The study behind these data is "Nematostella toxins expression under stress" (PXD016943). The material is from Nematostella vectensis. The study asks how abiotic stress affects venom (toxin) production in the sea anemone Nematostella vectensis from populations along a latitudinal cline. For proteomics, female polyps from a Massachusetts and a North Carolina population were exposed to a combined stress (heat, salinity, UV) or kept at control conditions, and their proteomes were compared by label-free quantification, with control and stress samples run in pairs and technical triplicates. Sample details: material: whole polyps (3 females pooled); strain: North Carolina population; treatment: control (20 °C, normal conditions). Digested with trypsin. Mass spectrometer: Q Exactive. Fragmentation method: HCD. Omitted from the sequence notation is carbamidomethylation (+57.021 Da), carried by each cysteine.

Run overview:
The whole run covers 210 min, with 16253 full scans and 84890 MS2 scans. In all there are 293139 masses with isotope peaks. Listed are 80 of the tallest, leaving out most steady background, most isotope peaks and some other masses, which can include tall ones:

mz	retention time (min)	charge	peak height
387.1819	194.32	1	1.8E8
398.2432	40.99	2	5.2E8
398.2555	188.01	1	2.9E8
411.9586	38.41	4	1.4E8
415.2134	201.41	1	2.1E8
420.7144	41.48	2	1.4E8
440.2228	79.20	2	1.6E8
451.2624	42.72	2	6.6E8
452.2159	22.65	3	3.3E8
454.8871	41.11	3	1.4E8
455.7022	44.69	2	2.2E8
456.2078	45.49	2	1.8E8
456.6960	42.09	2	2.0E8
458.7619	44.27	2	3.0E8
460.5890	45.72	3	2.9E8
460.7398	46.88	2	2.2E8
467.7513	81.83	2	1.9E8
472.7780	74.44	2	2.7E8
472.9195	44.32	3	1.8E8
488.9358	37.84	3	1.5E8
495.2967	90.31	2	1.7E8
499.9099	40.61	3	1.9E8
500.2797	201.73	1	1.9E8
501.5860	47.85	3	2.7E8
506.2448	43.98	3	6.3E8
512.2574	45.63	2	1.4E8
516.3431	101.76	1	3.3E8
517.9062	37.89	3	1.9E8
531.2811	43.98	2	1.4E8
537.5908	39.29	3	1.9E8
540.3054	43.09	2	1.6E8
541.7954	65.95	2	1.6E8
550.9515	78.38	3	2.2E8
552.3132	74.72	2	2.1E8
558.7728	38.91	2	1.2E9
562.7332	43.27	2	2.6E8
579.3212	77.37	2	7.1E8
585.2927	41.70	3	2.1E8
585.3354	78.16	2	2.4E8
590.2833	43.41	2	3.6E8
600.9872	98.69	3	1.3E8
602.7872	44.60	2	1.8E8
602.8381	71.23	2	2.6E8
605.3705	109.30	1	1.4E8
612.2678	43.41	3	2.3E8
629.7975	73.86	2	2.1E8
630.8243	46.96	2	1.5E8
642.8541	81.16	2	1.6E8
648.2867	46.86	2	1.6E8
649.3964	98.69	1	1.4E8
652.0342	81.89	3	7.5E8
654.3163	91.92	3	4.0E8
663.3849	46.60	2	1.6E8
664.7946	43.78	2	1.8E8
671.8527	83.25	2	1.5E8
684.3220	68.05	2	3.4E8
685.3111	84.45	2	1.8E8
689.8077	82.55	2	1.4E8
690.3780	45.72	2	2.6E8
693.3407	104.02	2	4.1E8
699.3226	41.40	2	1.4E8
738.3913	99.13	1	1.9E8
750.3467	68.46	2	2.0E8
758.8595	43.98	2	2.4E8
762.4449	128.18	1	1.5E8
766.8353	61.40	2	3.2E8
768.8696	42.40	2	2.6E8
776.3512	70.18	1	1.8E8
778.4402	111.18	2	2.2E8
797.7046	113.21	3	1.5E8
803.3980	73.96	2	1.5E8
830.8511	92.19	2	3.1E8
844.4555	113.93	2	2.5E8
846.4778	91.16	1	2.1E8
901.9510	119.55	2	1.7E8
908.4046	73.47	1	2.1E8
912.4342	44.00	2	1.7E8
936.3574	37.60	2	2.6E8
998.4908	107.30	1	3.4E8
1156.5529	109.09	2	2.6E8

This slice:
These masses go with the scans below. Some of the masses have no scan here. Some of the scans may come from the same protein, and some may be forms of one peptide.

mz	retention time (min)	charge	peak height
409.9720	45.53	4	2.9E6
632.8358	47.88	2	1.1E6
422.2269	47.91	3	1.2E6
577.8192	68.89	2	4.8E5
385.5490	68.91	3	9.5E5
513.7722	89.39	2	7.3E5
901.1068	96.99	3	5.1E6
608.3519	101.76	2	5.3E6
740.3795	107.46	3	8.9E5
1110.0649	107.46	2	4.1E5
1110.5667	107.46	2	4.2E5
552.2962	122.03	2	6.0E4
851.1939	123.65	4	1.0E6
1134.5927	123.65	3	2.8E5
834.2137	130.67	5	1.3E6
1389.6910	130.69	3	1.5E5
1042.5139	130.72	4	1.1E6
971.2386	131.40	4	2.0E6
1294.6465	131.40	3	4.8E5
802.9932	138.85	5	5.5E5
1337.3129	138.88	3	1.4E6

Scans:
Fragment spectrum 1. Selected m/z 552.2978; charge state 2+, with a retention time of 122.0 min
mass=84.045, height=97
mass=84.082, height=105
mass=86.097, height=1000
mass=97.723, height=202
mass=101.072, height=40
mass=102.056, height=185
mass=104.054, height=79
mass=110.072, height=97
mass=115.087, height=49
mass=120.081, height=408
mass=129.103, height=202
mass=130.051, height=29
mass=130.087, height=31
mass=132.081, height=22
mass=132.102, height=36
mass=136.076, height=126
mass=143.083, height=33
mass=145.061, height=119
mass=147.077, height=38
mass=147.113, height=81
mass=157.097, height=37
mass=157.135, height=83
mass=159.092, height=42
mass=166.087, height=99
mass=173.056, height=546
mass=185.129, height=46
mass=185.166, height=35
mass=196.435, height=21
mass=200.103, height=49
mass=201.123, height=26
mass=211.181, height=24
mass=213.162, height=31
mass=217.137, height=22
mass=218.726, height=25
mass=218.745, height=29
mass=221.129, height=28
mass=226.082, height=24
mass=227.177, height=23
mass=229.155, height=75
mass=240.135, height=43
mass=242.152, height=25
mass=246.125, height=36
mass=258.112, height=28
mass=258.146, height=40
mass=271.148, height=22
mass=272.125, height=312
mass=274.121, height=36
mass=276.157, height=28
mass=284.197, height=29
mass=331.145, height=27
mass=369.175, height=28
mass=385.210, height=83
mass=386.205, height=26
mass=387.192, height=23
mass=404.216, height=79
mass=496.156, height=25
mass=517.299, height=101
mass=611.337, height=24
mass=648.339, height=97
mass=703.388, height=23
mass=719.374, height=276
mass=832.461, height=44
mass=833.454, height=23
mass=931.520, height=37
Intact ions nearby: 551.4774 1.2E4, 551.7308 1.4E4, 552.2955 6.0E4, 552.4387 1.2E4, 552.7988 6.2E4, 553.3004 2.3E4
Putative peptide: [Carbamyl]-EVLAMIQEK
Probability correct: 90%
Source protein: Spectrin beta chain (NEMVEDRAFT_v1g165235, A7S1C0)
Labelled peaks:
E-H2O immonium: 84.05
K-NH3 immonium: 84.08
L/I immonium: 86.10
Q immonium: 101.07
E immonium: 102.06
M immonium: 104.05
y1-H2O: 129.10
y1-NH3: 130.09
a1: 145.06
y1: 147.11
int(LA-CO): 157.14
b1: 173.06
int(LA): 185.13
int(VL-CO): 185.17
int(VL): 213.16
int(IQ): 242.15
y2-H2O: 258.15
b2: 272.13
y2: 276.16
int(VLA): 284.20
b3: 385.21
y3-H2O: 386.21
y3-NH3: 387.19
y3: 404.22
y4: 517.30
y5: 648.34
y6: 719.37
y7: 832.46

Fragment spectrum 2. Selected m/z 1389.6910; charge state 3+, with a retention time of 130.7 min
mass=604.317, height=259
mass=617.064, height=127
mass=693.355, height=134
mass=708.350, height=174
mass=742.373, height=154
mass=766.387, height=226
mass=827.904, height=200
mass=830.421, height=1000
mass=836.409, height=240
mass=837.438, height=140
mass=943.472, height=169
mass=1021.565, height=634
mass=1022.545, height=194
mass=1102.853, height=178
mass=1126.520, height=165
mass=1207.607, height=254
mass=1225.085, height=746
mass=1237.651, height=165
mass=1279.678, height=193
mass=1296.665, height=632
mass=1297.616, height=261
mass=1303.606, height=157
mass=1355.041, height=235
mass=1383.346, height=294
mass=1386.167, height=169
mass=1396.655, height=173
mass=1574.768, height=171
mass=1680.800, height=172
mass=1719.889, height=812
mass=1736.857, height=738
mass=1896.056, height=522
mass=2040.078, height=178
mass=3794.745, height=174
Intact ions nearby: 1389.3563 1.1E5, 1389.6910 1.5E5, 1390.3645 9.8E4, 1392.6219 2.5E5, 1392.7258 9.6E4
Putative peptide: RHETLEAAIADYAETVNELGETANGLVESNHPESEQIK selected as M+2
Probability correct: 50%
Runners-up: RHETLEAAIADYAETVNELGETAN[Deamidated]GLVESNHPESEQIK selected as M+1 5%
A deamidated peptide is hard to tell from a heavier isotope of the unmodified one.
Source protein: Spectrin beta chain (NEMVEDRAFT_v1g165235, A7S1C0), if the peptide is right
Labelled peaks for the first candidate:
b11^2: 604.32
b6: 766.39
b15-NH3^2: 827.90
y7: 830.42
b15^2: 836.41
b7: 837.44
b11: 1207.61
y11: 1297.62
prec-NH3^3: 1383.35
y12: 1396.66
y15: 1680.80

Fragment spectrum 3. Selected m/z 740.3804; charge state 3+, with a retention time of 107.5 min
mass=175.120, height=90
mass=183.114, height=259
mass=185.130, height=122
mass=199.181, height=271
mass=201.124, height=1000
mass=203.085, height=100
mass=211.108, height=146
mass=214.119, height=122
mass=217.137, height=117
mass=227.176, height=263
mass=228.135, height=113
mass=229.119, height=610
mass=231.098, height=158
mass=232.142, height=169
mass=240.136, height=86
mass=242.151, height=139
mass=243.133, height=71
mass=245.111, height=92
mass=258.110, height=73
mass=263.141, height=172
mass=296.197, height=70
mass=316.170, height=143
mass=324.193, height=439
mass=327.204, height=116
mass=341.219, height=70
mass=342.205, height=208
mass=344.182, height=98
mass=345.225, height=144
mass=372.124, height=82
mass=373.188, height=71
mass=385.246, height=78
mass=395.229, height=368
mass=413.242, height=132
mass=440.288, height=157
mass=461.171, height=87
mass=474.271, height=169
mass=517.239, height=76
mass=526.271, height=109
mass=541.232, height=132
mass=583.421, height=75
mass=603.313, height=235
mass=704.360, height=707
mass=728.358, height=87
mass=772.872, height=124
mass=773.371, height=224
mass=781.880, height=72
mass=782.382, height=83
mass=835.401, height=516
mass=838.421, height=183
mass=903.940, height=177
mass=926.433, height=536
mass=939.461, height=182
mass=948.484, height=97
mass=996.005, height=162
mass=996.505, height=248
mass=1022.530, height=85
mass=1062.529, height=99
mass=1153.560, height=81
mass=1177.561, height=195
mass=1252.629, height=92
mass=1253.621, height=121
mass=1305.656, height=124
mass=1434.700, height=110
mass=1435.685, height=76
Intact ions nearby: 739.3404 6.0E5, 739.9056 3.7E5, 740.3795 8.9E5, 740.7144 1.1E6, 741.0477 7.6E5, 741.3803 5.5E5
Putative peptide: EVLAMIQEKDNLMTEELGR
Probability correct: 99%
Source protein: Spectrin beta chain (NEMVEDRAFT_v1g165235, A7S1C0)
Labelled peaks:
y1: 175.12
int(LA): 185.13
a2: 201.12
int(AM): 203.09
b2-H2O: 211.11
int(NL): 228.14
b2: 229.12
int(TE): 231.10
y2: 232.14
int(IQ): 242.15
int(EL): 243.13
int(QE): 258.11
int(LAM): 316.17
b3-H2O: 324.19
b3: 342.21
y3: 345.23
a4: 385.25
b4-H2O: 395.23
b4: 413.24
y4: 474.27
b5-H2O: 526.27
y5: 603.31
y6: 704.36
y13-H2O^2: 772.87
y13-NH3^2: 773.37
y13^2: 781.88
y13^2 iso1: 782.38
y7: 835.40
y14^2: 838.42
y15^2: 903.94
y16^2: 939.46
y8: 948.48
y17^2: 996.01
y17^2 iso1: 996.51
y9: 1062.53
y10: 1177.56
b11-H2O: 1253.62
y11: 1305.66
y12: 1434.70

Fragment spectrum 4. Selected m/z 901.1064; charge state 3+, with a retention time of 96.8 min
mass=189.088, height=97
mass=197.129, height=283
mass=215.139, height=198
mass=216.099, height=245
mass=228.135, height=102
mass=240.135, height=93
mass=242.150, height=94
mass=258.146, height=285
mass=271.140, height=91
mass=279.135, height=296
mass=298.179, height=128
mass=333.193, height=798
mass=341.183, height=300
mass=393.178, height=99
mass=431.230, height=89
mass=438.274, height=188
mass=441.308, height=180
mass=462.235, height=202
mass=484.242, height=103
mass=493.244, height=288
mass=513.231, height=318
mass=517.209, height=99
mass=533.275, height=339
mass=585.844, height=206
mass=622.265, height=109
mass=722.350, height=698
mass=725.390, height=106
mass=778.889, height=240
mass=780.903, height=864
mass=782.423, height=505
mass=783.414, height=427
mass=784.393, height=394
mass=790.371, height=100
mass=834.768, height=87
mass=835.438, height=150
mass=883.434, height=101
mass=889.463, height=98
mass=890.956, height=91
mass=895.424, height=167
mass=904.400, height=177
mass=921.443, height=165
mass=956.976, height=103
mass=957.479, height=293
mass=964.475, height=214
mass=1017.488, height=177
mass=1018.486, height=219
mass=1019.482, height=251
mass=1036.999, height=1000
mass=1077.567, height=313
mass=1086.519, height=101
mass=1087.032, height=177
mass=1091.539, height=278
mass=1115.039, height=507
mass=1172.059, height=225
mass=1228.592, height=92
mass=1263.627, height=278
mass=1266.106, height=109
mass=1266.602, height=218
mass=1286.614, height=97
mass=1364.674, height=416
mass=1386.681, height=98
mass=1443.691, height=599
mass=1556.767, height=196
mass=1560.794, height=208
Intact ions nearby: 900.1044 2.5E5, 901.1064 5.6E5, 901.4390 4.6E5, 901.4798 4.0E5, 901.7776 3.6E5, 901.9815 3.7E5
Putative peptide: VASTNGVCDQLIGTGHSDAATIAEWK
Probability correct: 99%
Source protein: Spectrin beta chain (NEMVEDRAFT_v1g165235, A7S1C0)
Labelled peaks:
int(ST): 189.09
int(TI-H2O): 197.13
int(TI): 215.14
int(TN): 216.10
b3-H2O: 240.14
int(QL): 242.15
b3: 258.15
int(NGV): 271.14
y2: 333.19
b4-H2O: 341.18
y3: 462.24
b6-NH3: 513.23
int(CDQL): 517.21
y4: 533.28
y14^2: 722.35
y15^2: 778.89
y16^2: 835.44
y17-NH3^2: 890.96
prec-NH3^3: 895.42
b9: 904.40
y18^2: 956.98
b21-H2O^2: 1019.48
y19^2: 1037.00
y20^2: 1086.52
y10: 1091.54
y21^2: 1115.04
y22^2: 1172.06
y11: 1228.59
y24^2: 1266.11
y24^2 iso1: 1266.60
y13: 1386.68
y14: 1443.69
y15: 1556.77

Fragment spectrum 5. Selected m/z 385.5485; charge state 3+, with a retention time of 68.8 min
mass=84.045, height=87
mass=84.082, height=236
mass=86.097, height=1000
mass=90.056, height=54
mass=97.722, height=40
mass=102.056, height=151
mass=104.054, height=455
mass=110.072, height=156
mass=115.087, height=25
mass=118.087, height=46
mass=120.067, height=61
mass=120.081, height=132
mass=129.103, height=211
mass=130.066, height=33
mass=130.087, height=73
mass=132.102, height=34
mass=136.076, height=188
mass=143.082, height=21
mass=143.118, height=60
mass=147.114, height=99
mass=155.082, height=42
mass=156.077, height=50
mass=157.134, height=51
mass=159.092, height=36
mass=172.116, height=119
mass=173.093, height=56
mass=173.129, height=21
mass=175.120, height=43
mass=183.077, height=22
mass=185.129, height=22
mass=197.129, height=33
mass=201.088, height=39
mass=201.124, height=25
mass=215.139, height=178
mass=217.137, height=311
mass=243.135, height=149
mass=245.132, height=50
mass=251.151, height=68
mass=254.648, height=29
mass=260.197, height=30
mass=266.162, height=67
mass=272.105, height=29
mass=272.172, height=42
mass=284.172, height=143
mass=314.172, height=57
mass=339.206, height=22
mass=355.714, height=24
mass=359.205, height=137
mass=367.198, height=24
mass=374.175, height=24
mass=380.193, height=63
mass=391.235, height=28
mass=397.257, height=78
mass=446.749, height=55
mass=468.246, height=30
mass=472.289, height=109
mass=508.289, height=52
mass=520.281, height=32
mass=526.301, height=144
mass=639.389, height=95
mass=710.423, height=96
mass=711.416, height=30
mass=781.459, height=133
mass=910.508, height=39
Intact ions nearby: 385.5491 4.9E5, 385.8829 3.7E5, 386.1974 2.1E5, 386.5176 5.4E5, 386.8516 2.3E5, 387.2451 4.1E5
Putative peptide: MLEAALELHK
Probability correct: 99%
Source protein: Spectrin beta chain (NEMVEDRAFT_v1g165235, A7S1C0)
Labelled peaks:
E-H2O immonium: 84.05
K-NH3 immonium: 84.08
L/I immonium: 86.10
E immonium: 102.06
M immonium: 104.05
H immonium: 110.07
int(AA-CO): 115.09
y1-H2O: 129.10
y1-NH3: 130.09
int(AA): 143.08
y1: 147.11
int(AL-CO): 157.13
int(EA-CO): 173.09
int(EA-H2O): 183.08
int(AL): 185.13
int(EA): 201.09
int(LE-CO): 215.14
a2: 217.14
int(LE): 243.14
b2: 245.13
int(LH): 251.15
y4-H2O^2: 254.65
y2-H2O: 266.16
y2: 284.17
int(LEA): 314.17
y6^2: 355.71
b3: 374.18
int(ELH): 380.19
y7^2: 391.24
y3: 397.26
y8-H2O^2: 446.75
y4-H2O: 508.29
y4: 526.30
y5: 639.39
y6: 710.42
y7: 781.46
y8: 910.51

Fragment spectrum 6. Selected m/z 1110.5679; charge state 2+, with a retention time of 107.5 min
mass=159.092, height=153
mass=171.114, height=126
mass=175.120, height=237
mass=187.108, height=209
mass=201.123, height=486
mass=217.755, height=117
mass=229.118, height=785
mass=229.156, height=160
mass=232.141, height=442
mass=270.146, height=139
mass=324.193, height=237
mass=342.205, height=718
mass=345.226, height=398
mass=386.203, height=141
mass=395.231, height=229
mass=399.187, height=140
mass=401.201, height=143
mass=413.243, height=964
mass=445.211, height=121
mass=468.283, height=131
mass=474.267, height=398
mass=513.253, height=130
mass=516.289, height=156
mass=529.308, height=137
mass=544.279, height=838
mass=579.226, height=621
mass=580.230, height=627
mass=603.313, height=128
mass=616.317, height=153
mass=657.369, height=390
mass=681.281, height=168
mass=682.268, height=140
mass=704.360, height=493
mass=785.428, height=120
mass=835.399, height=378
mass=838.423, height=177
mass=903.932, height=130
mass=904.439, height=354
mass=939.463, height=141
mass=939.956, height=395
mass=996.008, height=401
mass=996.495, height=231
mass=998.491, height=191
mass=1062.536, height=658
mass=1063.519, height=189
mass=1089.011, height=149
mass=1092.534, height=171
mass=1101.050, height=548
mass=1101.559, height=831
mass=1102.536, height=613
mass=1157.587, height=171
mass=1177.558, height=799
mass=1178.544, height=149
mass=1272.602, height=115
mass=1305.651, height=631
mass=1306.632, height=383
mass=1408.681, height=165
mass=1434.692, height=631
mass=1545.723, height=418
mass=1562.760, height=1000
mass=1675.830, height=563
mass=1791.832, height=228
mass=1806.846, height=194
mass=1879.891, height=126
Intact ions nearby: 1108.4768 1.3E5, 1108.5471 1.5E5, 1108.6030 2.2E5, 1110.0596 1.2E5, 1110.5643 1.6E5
Putative peptide: EVLAMIQEKDNLMTEELGR selected as M+1
Probability correct: 99%
Source protein: Spectrin beta chain (NEMVEDRAFT_v1g165235, A7S1C0)
Labelled peaks:
int(LG): 171.11
y1: 175.12
a2: 201.12
b2: 229.12
y2: 232.14
b3-H2O: 324.19
b3: 342.21
y3: 345.23
int(QEK): 386.20
b4-H2O: 395.23
b4: 413.24
y4: 474.27
a5: 516.29
b5: 544.28
y5: 603.31
b6: 657.37
y6: 704.36
b7: 785.43
y7: 835.40
y14^2: 838.42
y15^2: 903.93
y15^2 iso1: 904.44
y16^2: 939.46
y17^2: 996.01
y9: 1062.54
prec-H2O^2: 1101.05
prec-NH3^2: 1101.56
b10: 1157.59
y10: 1177.56
y11: 1305.65
y12: 1434.69
y13-NH3: 1545.72
y13: 1562.76
y14: 1675.83
y15: 1806.85

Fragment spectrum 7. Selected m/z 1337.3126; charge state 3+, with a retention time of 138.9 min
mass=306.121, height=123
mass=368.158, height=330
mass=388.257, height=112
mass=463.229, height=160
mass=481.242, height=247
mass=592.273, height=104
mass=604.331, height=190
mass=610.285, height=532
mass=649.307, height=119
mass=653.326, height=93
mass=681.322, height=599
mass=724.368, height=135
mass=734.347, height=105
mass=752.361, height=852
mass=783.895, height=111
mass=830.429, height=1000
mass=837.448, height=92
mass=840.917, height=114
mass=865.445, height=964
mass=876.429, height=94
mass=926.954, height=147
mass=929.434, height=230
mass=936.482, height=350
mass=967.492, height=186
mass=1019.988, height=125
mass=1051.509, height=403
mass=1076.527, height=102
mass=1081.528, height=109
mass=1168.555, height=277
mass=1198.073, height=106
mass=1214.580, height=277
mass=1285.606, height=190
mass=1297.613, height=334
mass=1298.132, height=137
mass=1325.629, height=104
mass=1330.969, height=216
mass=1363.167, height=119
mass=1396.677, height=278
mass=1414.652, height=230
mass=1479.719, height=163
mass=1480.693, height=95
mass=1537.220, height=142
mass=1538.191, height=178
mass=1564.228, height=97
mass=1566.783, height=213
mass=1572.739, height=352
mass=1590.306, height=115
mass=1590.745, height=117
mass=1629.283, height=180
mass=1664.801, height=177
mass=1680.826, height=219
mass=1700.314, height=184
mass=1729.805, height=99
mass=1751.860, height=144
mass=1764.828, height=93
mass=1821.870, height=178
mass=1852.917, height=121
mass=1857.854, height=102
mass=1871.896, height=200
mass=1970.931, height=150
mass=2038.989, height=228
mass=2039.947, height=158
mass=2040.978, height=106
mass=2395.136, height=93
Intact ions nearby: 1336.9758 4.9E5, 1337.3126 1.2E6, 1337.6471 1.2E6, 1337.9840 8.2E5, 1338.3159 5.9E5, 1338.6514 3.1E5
Putative peptide: HETLEAAIADYAETVNELGETANGLVESNHPESEQIK selected as M+1
Probability correct: 99%
Source protein: Spectrin beta chain (NEMVEDRAFT_v1g165235, A7S1C0)
Labelled peaks:
b3: 368.16
y3: 388.26
b4-H2O: 463.23
b4: 481.24
b5-H2O: 592.27
y5: 604.33
b5: 610.29
y11^2: 649.31
a6: 653.33
b6: 681.32
a7: 724.37
b7-H2O: 734.35
b7: 752.36
y14^2: 783.90
y7: 830.43
a8: 837.45
y15^2: 840.92
b8: 865.45
y16^2: 876.43
y17^2: 926.95
b17^2: 929.43
b9: 936.48
y8: 967.49
y19^2: 1019.99
b10: 1051.51
y20^2: 1076.53
y9: 1081.53
y10: 1168.56
y22^2: 1198.07
b11: 1214.58
b12: 1285.61
y11: 1297.61
y24^2: 1298.13
prec-H2O^3: 1330.97
y12: 1396.68
b13: 1414.65
y27^2: 1479.72
y28^2: 1537.22
y29-NH3^2: 1564.23
y14: 1566.78
y29^2: 1572.74
y30^2: 1629.28
y31^2: 1664.80
y15: 1680.83
y32^2: 1700.31
y16: 1751.86
y33^2: 1764.83
y17: 1852.92
b17: 1857.85
y35^2: 1871.90
b18: 1970.93
y19: 2038.99
y22: 2395.14

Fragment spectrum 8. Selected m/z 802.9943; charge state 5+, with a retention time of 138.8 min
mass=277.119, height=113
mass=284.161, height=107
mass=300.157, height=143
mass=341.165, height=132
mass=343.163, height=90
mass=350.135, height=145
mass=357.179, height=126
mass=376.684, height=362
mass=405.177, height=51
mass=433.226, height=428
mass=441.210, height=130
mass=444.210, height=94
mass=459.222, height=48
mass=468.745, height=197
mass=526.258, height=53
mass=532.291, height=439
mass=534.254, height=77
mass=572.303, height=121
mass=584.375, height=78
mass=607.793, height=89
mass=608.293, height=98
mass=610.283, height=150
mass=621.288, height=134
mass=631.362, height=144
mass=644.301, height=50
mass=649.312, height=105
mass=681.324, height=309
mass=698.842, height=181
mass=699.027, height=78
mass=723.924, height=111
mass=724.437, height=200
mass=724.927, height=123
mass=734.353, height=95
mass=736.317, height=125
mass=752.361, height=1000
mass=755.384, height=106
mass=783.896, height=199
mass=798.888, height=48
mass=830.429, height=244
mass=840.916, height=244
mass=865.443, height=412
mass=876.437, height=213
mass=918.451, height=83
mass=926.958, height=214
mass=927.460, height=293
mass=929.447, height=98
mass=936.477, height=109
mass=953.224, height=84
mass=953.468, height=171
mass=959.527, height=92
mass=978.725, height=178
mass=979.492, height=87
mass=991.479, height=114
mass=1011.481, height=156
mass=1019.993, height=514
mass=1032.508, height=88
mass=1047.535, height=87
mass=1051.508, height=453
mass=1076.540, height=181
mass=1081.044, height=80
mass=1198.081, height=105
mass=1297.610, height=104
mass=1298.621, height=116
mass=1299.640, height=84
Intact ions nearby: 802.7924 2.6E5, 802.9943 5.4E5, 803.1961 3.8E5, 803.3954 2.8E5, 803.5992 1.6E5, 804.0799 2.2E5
Putative peptide: HETLEAAIADYAETVNELGETANGLVESNHPESEQIK selected as M+2
Probability correct: 98%
Source protein: Spectrin beta chain (NEMVEDRAFT_v1g165235, A7S1C0)
Labelled peaks:
int(IAD): 300.16
b6^2: 341.17
int(VNE): 343.16
int(ADY): 350.14
int(NEL): 357.18
b7^2: 376.68
b8^2: 433.23
int(ETVN): 444.21
b9^2: 468.75
b10^2: 526.26
b11^2: 607.79
b11^2 iso1: 608.29
b5: 610.28
y11^2: 649.31
b6: 681.32
y12^2: 698.84
b7-H2O: 734.35
b7: 752.36
y13^2: 755.38
y14^2: 783.90
b15-H2O^2: 798.89
y7: 830.43
y15^2: 840.92
b8: 865.44
y16^2: 876.44
y17^2: 926.96
y17^2 iso1: 927.46
b9: 936.48
y18^2: 991.48
y19-NH3^2: 1011.48
y19^2: 1019.99
b10: 1051.51
y20^2: 1076.54
y22^2: 1198.08
y11: 1297.61
b25-NH3^2: 1298.62

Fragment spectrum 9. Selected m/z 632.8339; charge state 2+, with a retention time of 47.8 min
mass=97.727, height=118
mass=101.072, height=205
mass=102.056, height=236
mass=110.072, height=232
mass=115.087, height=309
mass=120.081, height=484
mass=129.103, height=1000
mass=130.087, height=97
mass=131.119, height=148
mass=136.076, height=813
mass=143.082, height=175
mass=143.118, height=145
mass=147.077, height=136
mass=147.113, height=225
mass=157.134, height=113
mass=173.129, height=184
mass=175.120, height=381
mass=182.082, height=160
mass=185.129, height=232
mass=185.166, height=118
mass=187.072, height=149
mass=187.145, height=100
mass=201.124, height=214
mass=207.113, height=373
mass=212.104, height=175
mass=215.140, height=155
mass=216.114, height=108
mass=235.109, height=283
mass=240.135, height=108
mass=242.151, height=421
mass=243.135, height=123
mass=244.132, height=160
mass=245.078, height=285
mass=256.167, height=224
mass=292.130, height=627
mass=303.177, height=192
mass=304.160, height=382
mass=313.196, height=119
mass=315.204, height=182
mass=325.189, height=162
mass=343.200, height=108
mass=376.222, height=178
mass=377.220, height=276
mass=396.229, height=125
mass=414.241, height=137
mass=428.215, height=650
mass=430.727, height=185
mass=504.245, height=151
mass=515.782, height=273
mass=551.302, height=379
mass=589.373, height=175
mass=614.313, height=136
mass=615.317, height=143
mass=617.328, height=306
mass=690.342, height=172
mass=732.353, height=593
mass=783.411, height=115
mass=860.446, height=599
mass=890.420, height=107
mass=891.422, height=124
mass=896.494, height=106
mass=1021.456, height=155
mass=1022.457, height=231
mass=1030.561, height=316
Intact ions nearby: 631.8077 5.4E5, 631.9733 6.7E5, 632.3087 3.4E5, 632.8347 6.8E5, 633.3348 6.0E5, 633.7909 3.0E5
Putative peptide: YAGLKDLAEER
Probability correct: 99%
Source protein: Spectrin beta chain (NEMVEDRAFT_v1g165235, A7S1C0)
Labelled peaks:
E immonium: 102.06
Y immonium: 136.08
y1: 175.12
a2: 207.11
b2: 235.11
int(AGL): 242.15
b3: 292.13
y2: 304.16
y7^2: 430.73
y4: 504.25
y9^2: 515.78
y10^2: 551.30
y5: 617.33
y6: 732.35
y7: 860.45
y9: 1030.56

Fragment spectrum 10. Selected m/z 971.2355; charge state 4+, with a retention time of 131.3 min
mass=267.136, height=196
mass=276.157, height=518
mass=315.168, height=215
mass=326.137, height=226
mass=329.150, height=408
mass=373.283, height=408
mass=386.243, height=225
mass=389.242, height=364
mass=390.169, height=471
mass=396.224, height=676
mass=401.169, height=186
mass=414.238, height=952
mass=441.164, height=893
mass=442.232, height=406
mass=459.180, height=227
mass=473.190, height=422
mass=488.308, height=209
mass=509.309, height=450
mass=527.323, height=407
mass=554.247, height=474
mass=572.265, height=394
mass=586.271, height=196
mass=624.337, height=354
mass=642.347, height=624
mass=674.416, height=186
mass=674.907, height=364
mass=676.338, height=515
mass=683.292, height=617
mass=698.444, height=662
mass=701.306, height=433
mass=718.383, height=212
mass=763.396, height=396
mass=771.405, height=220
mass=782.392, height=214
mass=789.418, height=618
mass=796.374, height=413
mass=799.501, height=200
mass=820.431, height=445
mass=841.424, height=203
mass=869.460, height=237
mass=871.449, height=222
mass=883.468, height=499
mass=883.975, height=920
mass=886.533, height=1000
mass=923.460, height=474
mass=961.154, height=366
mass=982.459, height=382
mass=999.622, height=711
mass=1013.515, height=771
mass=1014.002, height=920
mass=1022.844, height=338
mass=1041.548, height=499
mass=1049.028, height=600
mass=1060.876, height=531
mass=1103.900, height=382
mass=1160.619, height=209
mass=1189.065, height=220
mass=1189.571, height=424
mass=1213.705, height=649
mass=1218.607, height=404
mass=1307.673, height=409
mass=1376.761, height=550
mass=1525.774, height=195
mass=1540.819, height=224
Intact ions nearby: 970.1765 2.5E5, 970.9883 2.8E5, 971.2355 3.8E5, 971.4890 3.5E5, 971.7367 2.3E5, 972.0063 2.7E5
Putative peptide: EVDDLELWIADKEQVAGSQDIGQDLAHCELLIEK selected as M+2
Probability correct: 75%
Runners-up: EVDDLELWIADKEQ[Deamidated]VAGSQDIGQDLAHCELLIEK selected as M+1 10%
A deamidated peptide is hard to tell from a heavier isotope of the unmodified one.
Source protein: Spectrin beta chain (NEMVEDRAFT_v1g165235, A7S1C0)
Labelled peaks for the first candidate:
y2: 276.16
int(ADK): 315.17
b3-H2O: 326.14
y3: 389.24
b4-H2O: 441.16
b4: 459.18
int(DDLE): 473.19
b5-H2O: 554.25
b5: 572.27
b6-H2O: 683.29
b6: 701.31
y13^2: 763.40
b7-H2O: 796.37
b8-H2O: 982.46
y18^2: 1013.52
y27^3: 1022.84
y8: 1041.55
y19^2: 1049.03
y22-NH3^2: 1218.61
y13: 1525.77

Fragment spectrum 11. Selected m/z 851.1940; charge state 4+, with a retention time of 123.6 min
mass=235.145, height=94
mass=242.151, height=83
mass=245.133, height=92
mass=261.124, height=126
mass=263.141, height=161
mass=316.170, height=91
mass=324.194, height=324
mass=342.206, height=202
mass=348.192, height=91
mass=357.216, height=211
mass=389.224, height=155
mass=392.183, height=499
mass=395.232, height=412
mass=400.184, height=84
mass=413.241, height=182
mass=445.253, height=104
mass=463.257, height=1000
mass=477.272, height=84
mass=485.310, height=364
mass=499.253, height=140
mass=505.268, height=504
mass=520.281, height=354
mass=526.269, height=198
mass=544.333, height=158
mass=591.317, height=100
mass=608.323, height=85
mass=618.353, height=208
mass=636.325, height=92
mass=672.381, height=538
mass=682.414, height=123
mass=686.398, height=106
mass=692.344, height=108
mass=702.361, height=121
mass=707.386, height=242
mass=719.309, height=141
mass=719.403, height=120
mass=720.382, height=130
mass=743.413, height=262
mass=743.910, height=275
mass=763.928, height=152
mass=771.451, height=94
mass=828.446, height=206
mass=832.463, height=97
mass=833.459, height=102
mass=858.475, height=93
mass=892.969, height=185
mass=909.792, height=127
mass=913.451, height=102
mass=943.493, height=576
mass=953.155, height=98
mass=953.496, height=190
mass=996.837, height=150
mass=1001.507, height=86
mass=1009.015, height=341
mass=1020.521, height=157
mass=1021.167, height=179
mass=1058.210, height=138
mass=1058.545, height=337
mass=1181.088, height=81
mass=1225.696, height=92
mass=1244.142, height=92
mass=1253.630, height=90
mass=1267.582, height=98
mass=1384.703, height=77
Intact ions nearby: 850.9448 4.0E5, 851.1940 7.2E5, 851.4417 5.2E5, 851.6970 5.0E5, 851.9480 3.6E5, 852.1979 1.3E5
Putative peptide: EVLAMIQEKDNLMTEELGRDLNSVQQLQR selected as M+1
Probability correct: 99%
Source protein: Spectrin beta chain (NEMVEDRAFT_v1g165235, A7S1C0)
Labelled peaks:
int(LAM): 316.17
b3-H2O: 324.19
b3: 342.21
b4-H2O: 395.23
b4: 413.24
b5-H2O: 526.27
b11^2: 636.33
y5: 672.38
y12^2: 707.39
y13^2: 763.93
y6: 771.45
y14^2: 828.45
y7: 858.48
y15^2: 892.97
y16^2: 943.49
b25^3: 953.16
b25^3 iso1: 953.50
y25^3: 996.84
y17^2: 1009.02
y26^3: 1020.52
y27^3: 1058.21
y27^3 iso1: 1058.55
y21^2: 1244.14
b11-H2O: 1253.63

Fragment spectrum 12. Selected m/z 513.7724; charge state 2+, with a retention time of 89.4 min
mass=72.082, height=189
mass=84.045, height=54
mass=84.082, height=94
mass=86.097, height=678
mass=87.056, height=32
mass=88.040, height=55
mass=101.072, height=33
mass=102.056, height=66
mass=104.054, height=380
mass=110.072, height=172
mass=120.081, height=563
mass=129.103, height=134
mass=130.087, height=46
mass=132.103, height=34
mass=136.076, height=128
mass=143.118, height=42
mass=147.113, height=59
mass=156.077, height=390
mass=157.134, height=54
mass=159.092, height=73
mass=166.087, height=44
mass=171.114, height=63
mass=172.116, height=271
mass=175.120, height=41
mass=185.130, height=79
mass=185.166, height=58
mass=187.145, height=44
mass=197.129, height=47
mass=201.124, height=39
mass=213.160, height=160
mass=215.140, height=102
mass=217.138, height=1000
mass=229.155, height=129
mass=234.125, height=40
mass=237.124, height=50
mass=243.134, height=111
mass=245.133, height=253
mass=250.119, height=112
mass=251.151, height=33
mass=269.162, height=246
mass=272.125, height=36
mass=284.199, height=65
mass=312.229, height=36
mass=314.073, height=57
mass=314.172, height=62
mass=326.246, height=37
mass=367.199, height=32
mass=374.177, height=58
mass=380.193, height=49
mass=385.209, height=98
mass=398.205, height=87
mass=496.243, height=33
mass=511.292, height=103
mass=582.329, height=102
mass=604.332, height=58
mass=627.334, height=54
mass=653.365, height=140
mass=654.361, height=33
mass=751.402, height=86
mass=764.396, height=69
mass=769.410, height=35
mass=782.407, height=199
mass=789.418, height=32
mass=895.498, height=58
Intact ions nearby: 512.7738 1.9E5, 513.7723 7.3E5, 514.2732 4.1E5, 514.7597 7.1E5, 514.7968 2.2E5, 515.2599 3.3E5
Against scan 5, the neutral mass is about 128.09 Da lighter. The peaks in common include scan 5's b2 and b3. Shifted by that mass: scan 5's y2 to 156.08 (y1 here), y3 to 269.16 (y2 here), y4 to 398.21 (y3 here), y5 to 511.29 (y4 here), y6 to 582.33 (y5 here).
Putative peptide: MLEAALELH
Probability correct: 99%
Source protein: Spectrin beta chain (NEMVEDRAFT_v1g165235, A7S1C0)
Labelled peaks:
E-H2O immonium: 84.05
L/I immonium: 86.10
E immonium: 102.06
M immonium: 104.05
H immonium: 110.07
y1: 156.08
int(AL-CO): 157.13
int(AL): 185.13
int(LE-CO): 215.14
a2: 217.14
int(LE): 243.13
b2: 245.13
y2-H2O: 251.15
y2: 269.16
int(EAA): 272.13
int(LEA): 314.17
b3: 374.18
y3-H2O: 380.19
int(LEAA): 385.21
y3: 398.21
y4: 511.29
y5: 582.33
y6: 653.37
y7-H2O: 764.40
y7: 782.41
y8: 895.50

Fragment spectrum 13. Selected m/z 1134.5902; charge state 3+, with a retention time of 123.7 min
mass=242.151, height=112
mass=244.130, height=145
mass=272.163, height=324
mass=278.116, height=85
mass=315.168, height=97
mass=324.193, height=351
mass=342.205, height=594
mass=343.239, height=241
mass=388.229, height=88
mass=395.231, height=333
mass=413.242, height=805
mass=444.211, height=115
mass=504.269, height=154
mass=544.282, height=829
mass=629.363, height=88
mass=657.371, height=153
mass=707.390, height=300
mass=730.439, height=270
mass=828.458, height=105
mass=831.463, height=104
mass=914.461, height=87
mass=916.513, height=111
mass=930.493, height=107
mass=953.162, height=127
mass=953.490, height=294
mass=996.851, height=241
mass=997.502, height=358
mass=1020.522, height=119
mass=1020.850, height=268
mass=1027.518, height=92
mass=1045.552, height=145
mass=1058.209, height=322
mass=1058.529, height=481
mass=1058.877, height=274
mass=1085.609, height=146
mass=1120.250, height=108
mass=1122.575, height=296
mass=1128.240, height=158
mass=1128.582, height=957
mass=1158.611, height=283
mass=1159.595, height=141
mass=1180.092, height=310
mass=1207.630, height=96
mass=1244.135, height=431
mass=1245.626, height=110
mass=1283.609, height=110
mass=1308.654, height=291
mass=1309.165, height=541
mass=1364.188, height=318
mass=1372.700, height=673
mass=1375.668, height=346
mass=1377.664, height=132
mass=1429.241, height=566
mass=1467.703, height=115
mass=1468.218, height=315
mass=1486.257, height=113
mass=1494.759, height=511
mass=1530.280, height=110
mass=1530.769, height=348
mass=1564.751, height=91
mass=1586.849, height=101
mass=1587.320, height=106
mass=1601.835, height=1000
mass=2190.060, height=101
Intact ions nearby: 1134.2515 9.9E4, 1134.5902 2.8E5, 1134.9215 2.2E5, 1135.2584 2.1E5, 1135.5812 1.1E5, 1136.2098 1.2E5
Putative peptide: EVLAMIQEKDNLMTEELGRDLNSVQQLQR selected as M+1
Probability correct: 90%
Source protein: Spectrin beta chain (NEMVEDRAFT_v1g165235, A7S1C0)
Labelled peaks:
int(IQ): 242.15
int(KD): 244.13
int(LNS): 315.17
b3-H2O: 324.19
b3: 342.21
b4-H2O: 395.23
b4: 413.24
b5: 544.28
b6: 657.37
y12^2: 707.39
y14^2: 828.46
b8: 914.46
y26^3: 1020.52
y26^3 iso1: 1020.85
y27^3: 1058.21
y9: 1085.61
y19^2: 1122.58
prec-H2O^3: 1128.24
prec-NH3^3: 1128.58
y20^2: 1180.09
y21^2: 1244.14
y22^2: 1308.65
y22^2 iso1: 1309.17
y23-NH3^2: 1364.19
y23^2: 1372.70
y24^2: 1429.24
y25-NH3^2: 1486.26
y25^2: 1494.76
y26^2: 1530.28
y26^2 iso1: 1530.77
y27^2: 1586.85

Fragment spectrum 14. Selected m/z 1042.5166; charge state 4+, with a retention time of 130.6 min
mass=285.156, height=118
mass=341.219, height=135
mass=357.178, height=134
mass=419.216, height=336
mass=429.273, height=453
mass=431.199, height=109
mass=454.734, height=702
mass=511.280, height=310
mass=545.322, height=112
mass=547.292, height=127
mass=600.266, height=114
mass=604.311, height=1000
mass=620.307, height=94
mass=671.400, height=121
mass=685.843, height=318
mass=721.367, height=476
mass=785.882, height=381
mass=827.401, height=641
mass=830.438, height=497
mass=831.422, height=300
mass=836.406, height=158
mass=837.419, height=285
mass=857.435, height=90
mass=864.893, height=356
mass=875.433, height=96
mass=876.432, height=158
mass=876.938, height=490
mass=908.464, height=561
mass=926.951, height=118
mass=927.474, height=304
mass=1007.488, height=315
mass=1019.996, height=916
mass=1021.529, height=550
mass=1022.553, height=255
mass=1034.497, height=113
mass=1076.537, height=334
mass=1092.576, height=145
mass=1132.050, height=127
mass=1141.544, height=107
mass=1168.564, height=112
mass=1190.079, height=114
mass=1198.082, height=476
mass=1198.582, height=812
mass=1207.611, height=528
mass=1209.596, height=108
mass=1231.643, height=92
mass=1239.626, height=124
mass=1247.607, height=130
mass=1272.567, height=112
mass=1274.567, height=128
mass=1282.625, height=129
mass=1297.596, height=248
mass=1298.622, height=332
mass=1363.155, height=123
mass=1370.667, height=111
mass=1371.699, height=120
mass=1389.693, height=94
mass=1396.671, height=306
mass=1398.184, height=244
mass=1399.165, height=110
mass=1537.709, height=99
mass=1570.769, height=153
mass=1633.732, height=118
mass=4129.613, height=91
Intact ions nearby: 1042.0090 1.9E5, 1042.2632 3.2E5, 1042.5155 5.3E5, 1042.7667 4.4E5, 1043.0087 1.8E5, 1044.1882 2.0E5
Putative peptide: RHETLEAAIADYAETVNELGETANGLVESNHPESEQIK selected as M+2
Probability correct: 90%
Source protein: Spectrin beta chain (NEMVEDRAFT_v1g165235, A7S1C0)
Labelled peaks:
int(NGL): 285.16
int(NEL): 357.18
b7^2: 419.22
b8^2: 454.73
b9^2: 511.28
b11^2: 604.31
b5-NH3: 620.31
b12^2: 685.84
b13^2: 721.37
b14^2: 785.88
b15-H2O^2: 827.40
y7: 830.44
b15^2: 836.41
b7: 837.42
y16^2: 876.43
b16-H2O^2: 876.94
b8: 908.46
y17^2: 926.95
b18^2: 1007.49
y19^2: 1020.00
b9: 1021.53
y20^2: 1076.54
b10: 1092.58
y21-H2O^2: 1132.05
y10: 1168.56
y22^2: 1198.08
b22-H2O^2: 1198.58
b11: 1207.61
y23^2: 1247.61
y11: 1297.60
b12: 1370.67
y12: 1396.67
y26^2: 1398.18
b14: 1570.77

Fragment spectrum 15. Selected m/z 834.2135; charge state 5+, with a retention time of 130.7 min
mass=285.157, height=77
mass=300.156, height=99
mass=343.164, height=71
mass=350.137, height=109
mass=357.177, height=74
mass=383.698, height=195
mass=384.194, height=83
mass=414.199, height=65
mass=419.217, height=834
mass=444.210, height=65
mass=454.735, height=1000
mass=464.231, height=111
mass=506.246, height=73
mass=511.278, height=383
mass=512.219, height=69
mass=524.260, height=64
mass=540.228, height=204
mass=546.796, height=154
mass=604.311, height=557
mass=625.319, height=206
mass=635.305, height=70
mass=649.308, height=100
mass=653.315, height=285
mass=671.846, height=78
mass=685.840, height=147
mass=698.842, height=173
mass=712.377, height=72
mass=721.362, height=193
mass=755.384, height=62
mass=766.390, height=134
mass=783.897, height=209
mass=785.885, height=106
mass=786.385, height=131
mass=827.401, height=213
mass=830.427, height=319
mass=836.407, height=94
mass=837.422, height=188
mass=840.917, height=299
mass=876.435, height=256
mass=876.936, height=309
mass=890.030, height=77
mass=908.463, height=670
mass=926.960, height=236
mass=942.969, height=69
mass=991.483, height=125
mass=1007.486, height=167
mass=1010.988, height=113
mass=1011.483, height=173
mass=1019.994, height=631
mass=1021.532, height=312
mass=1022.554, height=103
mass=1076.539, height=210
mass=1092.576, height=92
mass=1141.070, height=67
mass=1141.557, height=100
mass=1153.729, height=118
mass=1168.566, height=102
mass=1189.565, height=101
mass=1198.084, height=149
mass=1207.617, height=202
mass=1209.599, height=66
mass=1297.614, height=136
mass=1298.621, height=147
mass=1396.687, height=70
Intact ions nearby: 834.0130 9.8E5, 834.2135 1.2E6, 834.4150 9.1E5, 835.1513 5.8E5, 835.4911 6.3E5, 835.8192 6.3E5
Putative peptide: RHETLEAAIADYAETVNELGETANGLVESNHPESEQIK selected as M+2
Probability correct: 99%
Source protein: Spectrin beta chain (NEMVEDRAFT_v1g165235, A7S1C0)
Labelled peaks:
int(NGL): 285.16
int(IAD): 300.16
int(VNE): 343.16
int(ADY): 350.14
int(NEL): 357.18
b6^2: 383.70
int(NELG): 414.20
b7^2: 419.22
int(ETVN): 444.21
b8^2: 454.74
b4-H2O: 506.25
b9^2: 511.28
b4: 524.26
b10^2: 546.80
b11^2: 604.31
y11^2: 649.31
b12^2: 685.84
y12^2: 698.84
b13^2: 721.36
y13^2: 755.38
b6: 766.39
y14^2: 783.90
b14^2: 785.89
b14^2 iso1: 786.39
b15-H2O^2: 827.40
y7: 830.43
b15^2: 836.41
b7: 837.42
y15^2: 840.92
y16^2: 876.44
b16-H2O^2: 876.94
b8: 908.46
y17^2: 926.96
b17^2: 942.97
y18^2: 991.48
b18^2: 1007.49
y19-H2O^2: 1010.99
y19-NH3^2: 1011.48
y19^2: 1019.99
y20^2: 1076.54
b10: 1092.58
y10: 1168.57
y22-NH3^2: 1189.57
y22^2: 1198.08
b11: 1207.62
y11: 1297.61
y11 iso1: 1298.62
y12: 1396.69

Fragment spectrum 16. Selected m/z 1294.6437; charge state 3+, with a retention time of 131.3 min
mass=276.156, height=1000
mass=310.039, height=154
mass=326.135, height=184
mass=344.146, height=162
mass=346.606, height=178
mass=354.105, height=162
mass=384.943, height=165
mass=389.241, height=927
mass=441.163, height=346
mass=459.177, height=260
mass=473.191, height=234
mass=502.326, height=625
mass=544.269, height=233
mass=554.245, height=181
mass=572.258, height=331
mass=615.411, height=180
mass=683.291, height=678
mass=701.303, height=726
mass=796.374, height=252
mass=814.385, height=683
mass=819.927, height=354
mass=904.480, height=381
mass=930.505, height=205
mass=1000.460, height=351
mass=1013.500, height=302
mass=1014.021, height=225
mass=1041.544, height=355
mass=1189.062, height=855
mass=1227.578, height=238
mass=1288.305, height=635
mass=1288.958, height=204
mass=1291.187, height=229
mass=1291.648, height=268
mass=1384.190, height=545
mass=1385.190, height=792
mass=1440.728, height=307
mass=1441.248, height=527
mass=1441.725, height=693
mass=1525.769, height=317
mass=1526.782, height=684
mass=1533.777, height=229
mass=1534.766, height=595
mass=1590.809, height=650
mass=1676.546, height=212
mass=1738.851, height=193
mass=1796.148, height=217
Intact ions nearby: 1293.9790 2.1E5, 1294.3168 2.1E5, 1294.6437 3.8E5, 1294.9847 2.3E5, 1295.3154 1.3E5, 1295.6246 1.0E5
Putative peptide: EVDDLELWIADKEQVAGSQDIGQDLAHCELLIEK selected as M+2
Probability correct: 90%
Source protein: Spectrin beta chain (NEMVEDRAFT_v1g165235, A7S1C0)
Labelled peaks:
y2: 276.16
b3-H2O: 326.14
b3: 344.15
y3: 389.24
b4-H2O: 441.16
b4: 459.18
int(DDLE): 473.19
y4: 502.33
b5-H2O: 554.25
b5: 572.26
y5: 615.41
b6-H2O: 683.29
b6: 701.30
b7-H2O: 796.37
b7: 814.39
y14^2: 819.93
y7: 904.48
b8: 1000.46
y18^2: 1013.50
y8: 1041.54
prec-NH3^3: 1288.31
y25^2: 1384.19
y26^2: 1440.73
y13: 1525.77
y13 iso1: 1526.78
y27^2: 1533.78

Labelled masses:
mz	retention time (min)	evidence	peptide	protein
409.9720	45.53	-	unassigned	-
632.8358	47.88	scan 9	YAGLKDLAEER	Spectrin beta chain (A7S1C0)
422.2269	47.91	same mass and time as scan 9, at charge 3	YAGLKDLAEER	Spectrin beta chain (A7S1C0)
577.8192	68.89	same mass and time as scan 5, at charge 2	MLEAALELHK	Spectrin beta chain (A7S1C0)
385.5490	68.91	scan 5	MLEAALELHK	Spectrin beta chain (A7S1C0)
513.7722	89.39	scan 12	MLEAALELH	Spectrin beta chain (A7S1C0)
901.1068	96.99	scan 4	VASTNGVCDQLIGTGHSDAATIAEWK	Spectrin beta chain (A7S1C0)
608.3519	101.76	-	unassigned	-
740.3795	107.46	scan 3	EVLAMIQEKDNLMTEELGR	Spectrin beta chain (A7S1C0)
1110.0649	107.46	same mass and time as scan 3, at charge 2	EVLAMIQEKDNLMTEELGR	Spectrin beta chain (A7S1C0)
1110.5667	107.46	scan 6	EVLAMIQEKDNLMTEELGR selected as M+1	Spectrin beta chain (A7S1C0)
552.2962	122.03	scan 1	[Carbamyl]-EVLAMIQEK	Spectrin beta chain (A7S1C0)
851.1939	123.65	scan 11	EVLAMIQEKDNLMTEELGRDLNSVQQLQR selected as M+1	Spectrin beta chain (A7S1C0)
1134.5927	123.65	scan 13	EVLAMIQEKDNLMTEELGRDLNSVQQLQR selected as M+1	Spectrin beta chain (A7S1C0)
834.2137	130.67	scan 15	RHETLEAAIADYAETVNELGETANGLVESNHPESEQIK selected as M+2	Spectrin beta chain (A7S1C0)
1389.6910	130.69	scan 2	RHETLEAAIADYAETVNELGETANGLVESNHPESEQIK selected as M+2 (uncertain)	Spectrin beta chain (A7S1C0), if the peptide is right
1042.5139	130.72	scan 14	RHETLEAAIADYAETVNELGETANGLVESNHPESEQIK selected as M+2	Spectrin beta chain (A7S1C0)
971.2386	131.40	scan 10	EVDDLELWIADKEQVAGSQDIGQDLAHCELLIEK selected as M+2 (uncertain)	Spectrin beta chain (A7S1C0)
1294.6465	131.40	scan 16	EVDDLELWIADKEQVAGSQDIGQDLAHCELLIEK selected as M+2	Spectrin beta chain (A7S1C0)
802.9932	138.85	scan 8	HETLEAAIADYAETVNELGETANGLVESNHPESEQIK selected as M+2	Spectrin beta chain (A7S1C0)
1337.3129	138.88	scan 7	HETLEAAIADYAETVNELGETANGLVESNHPESEQIK selected as M+1	Spectrin beta chain (A7S1C0)

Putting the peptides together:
- Scans 1, 3, 4, 5, 6, 7, 8, 9, 10, 11, 12, 13, 14, 15 and 16: 10 peptides of Spectrin beta chain (NEMVEDRAFT_v1g165235, A7S1C0). These scans cover residues 1613-1650, 1660-1670, 1686-1719, 1735-1760, 1780-1789 and 1796-1824 of its 2297 residues. Scan 2 may belong here too.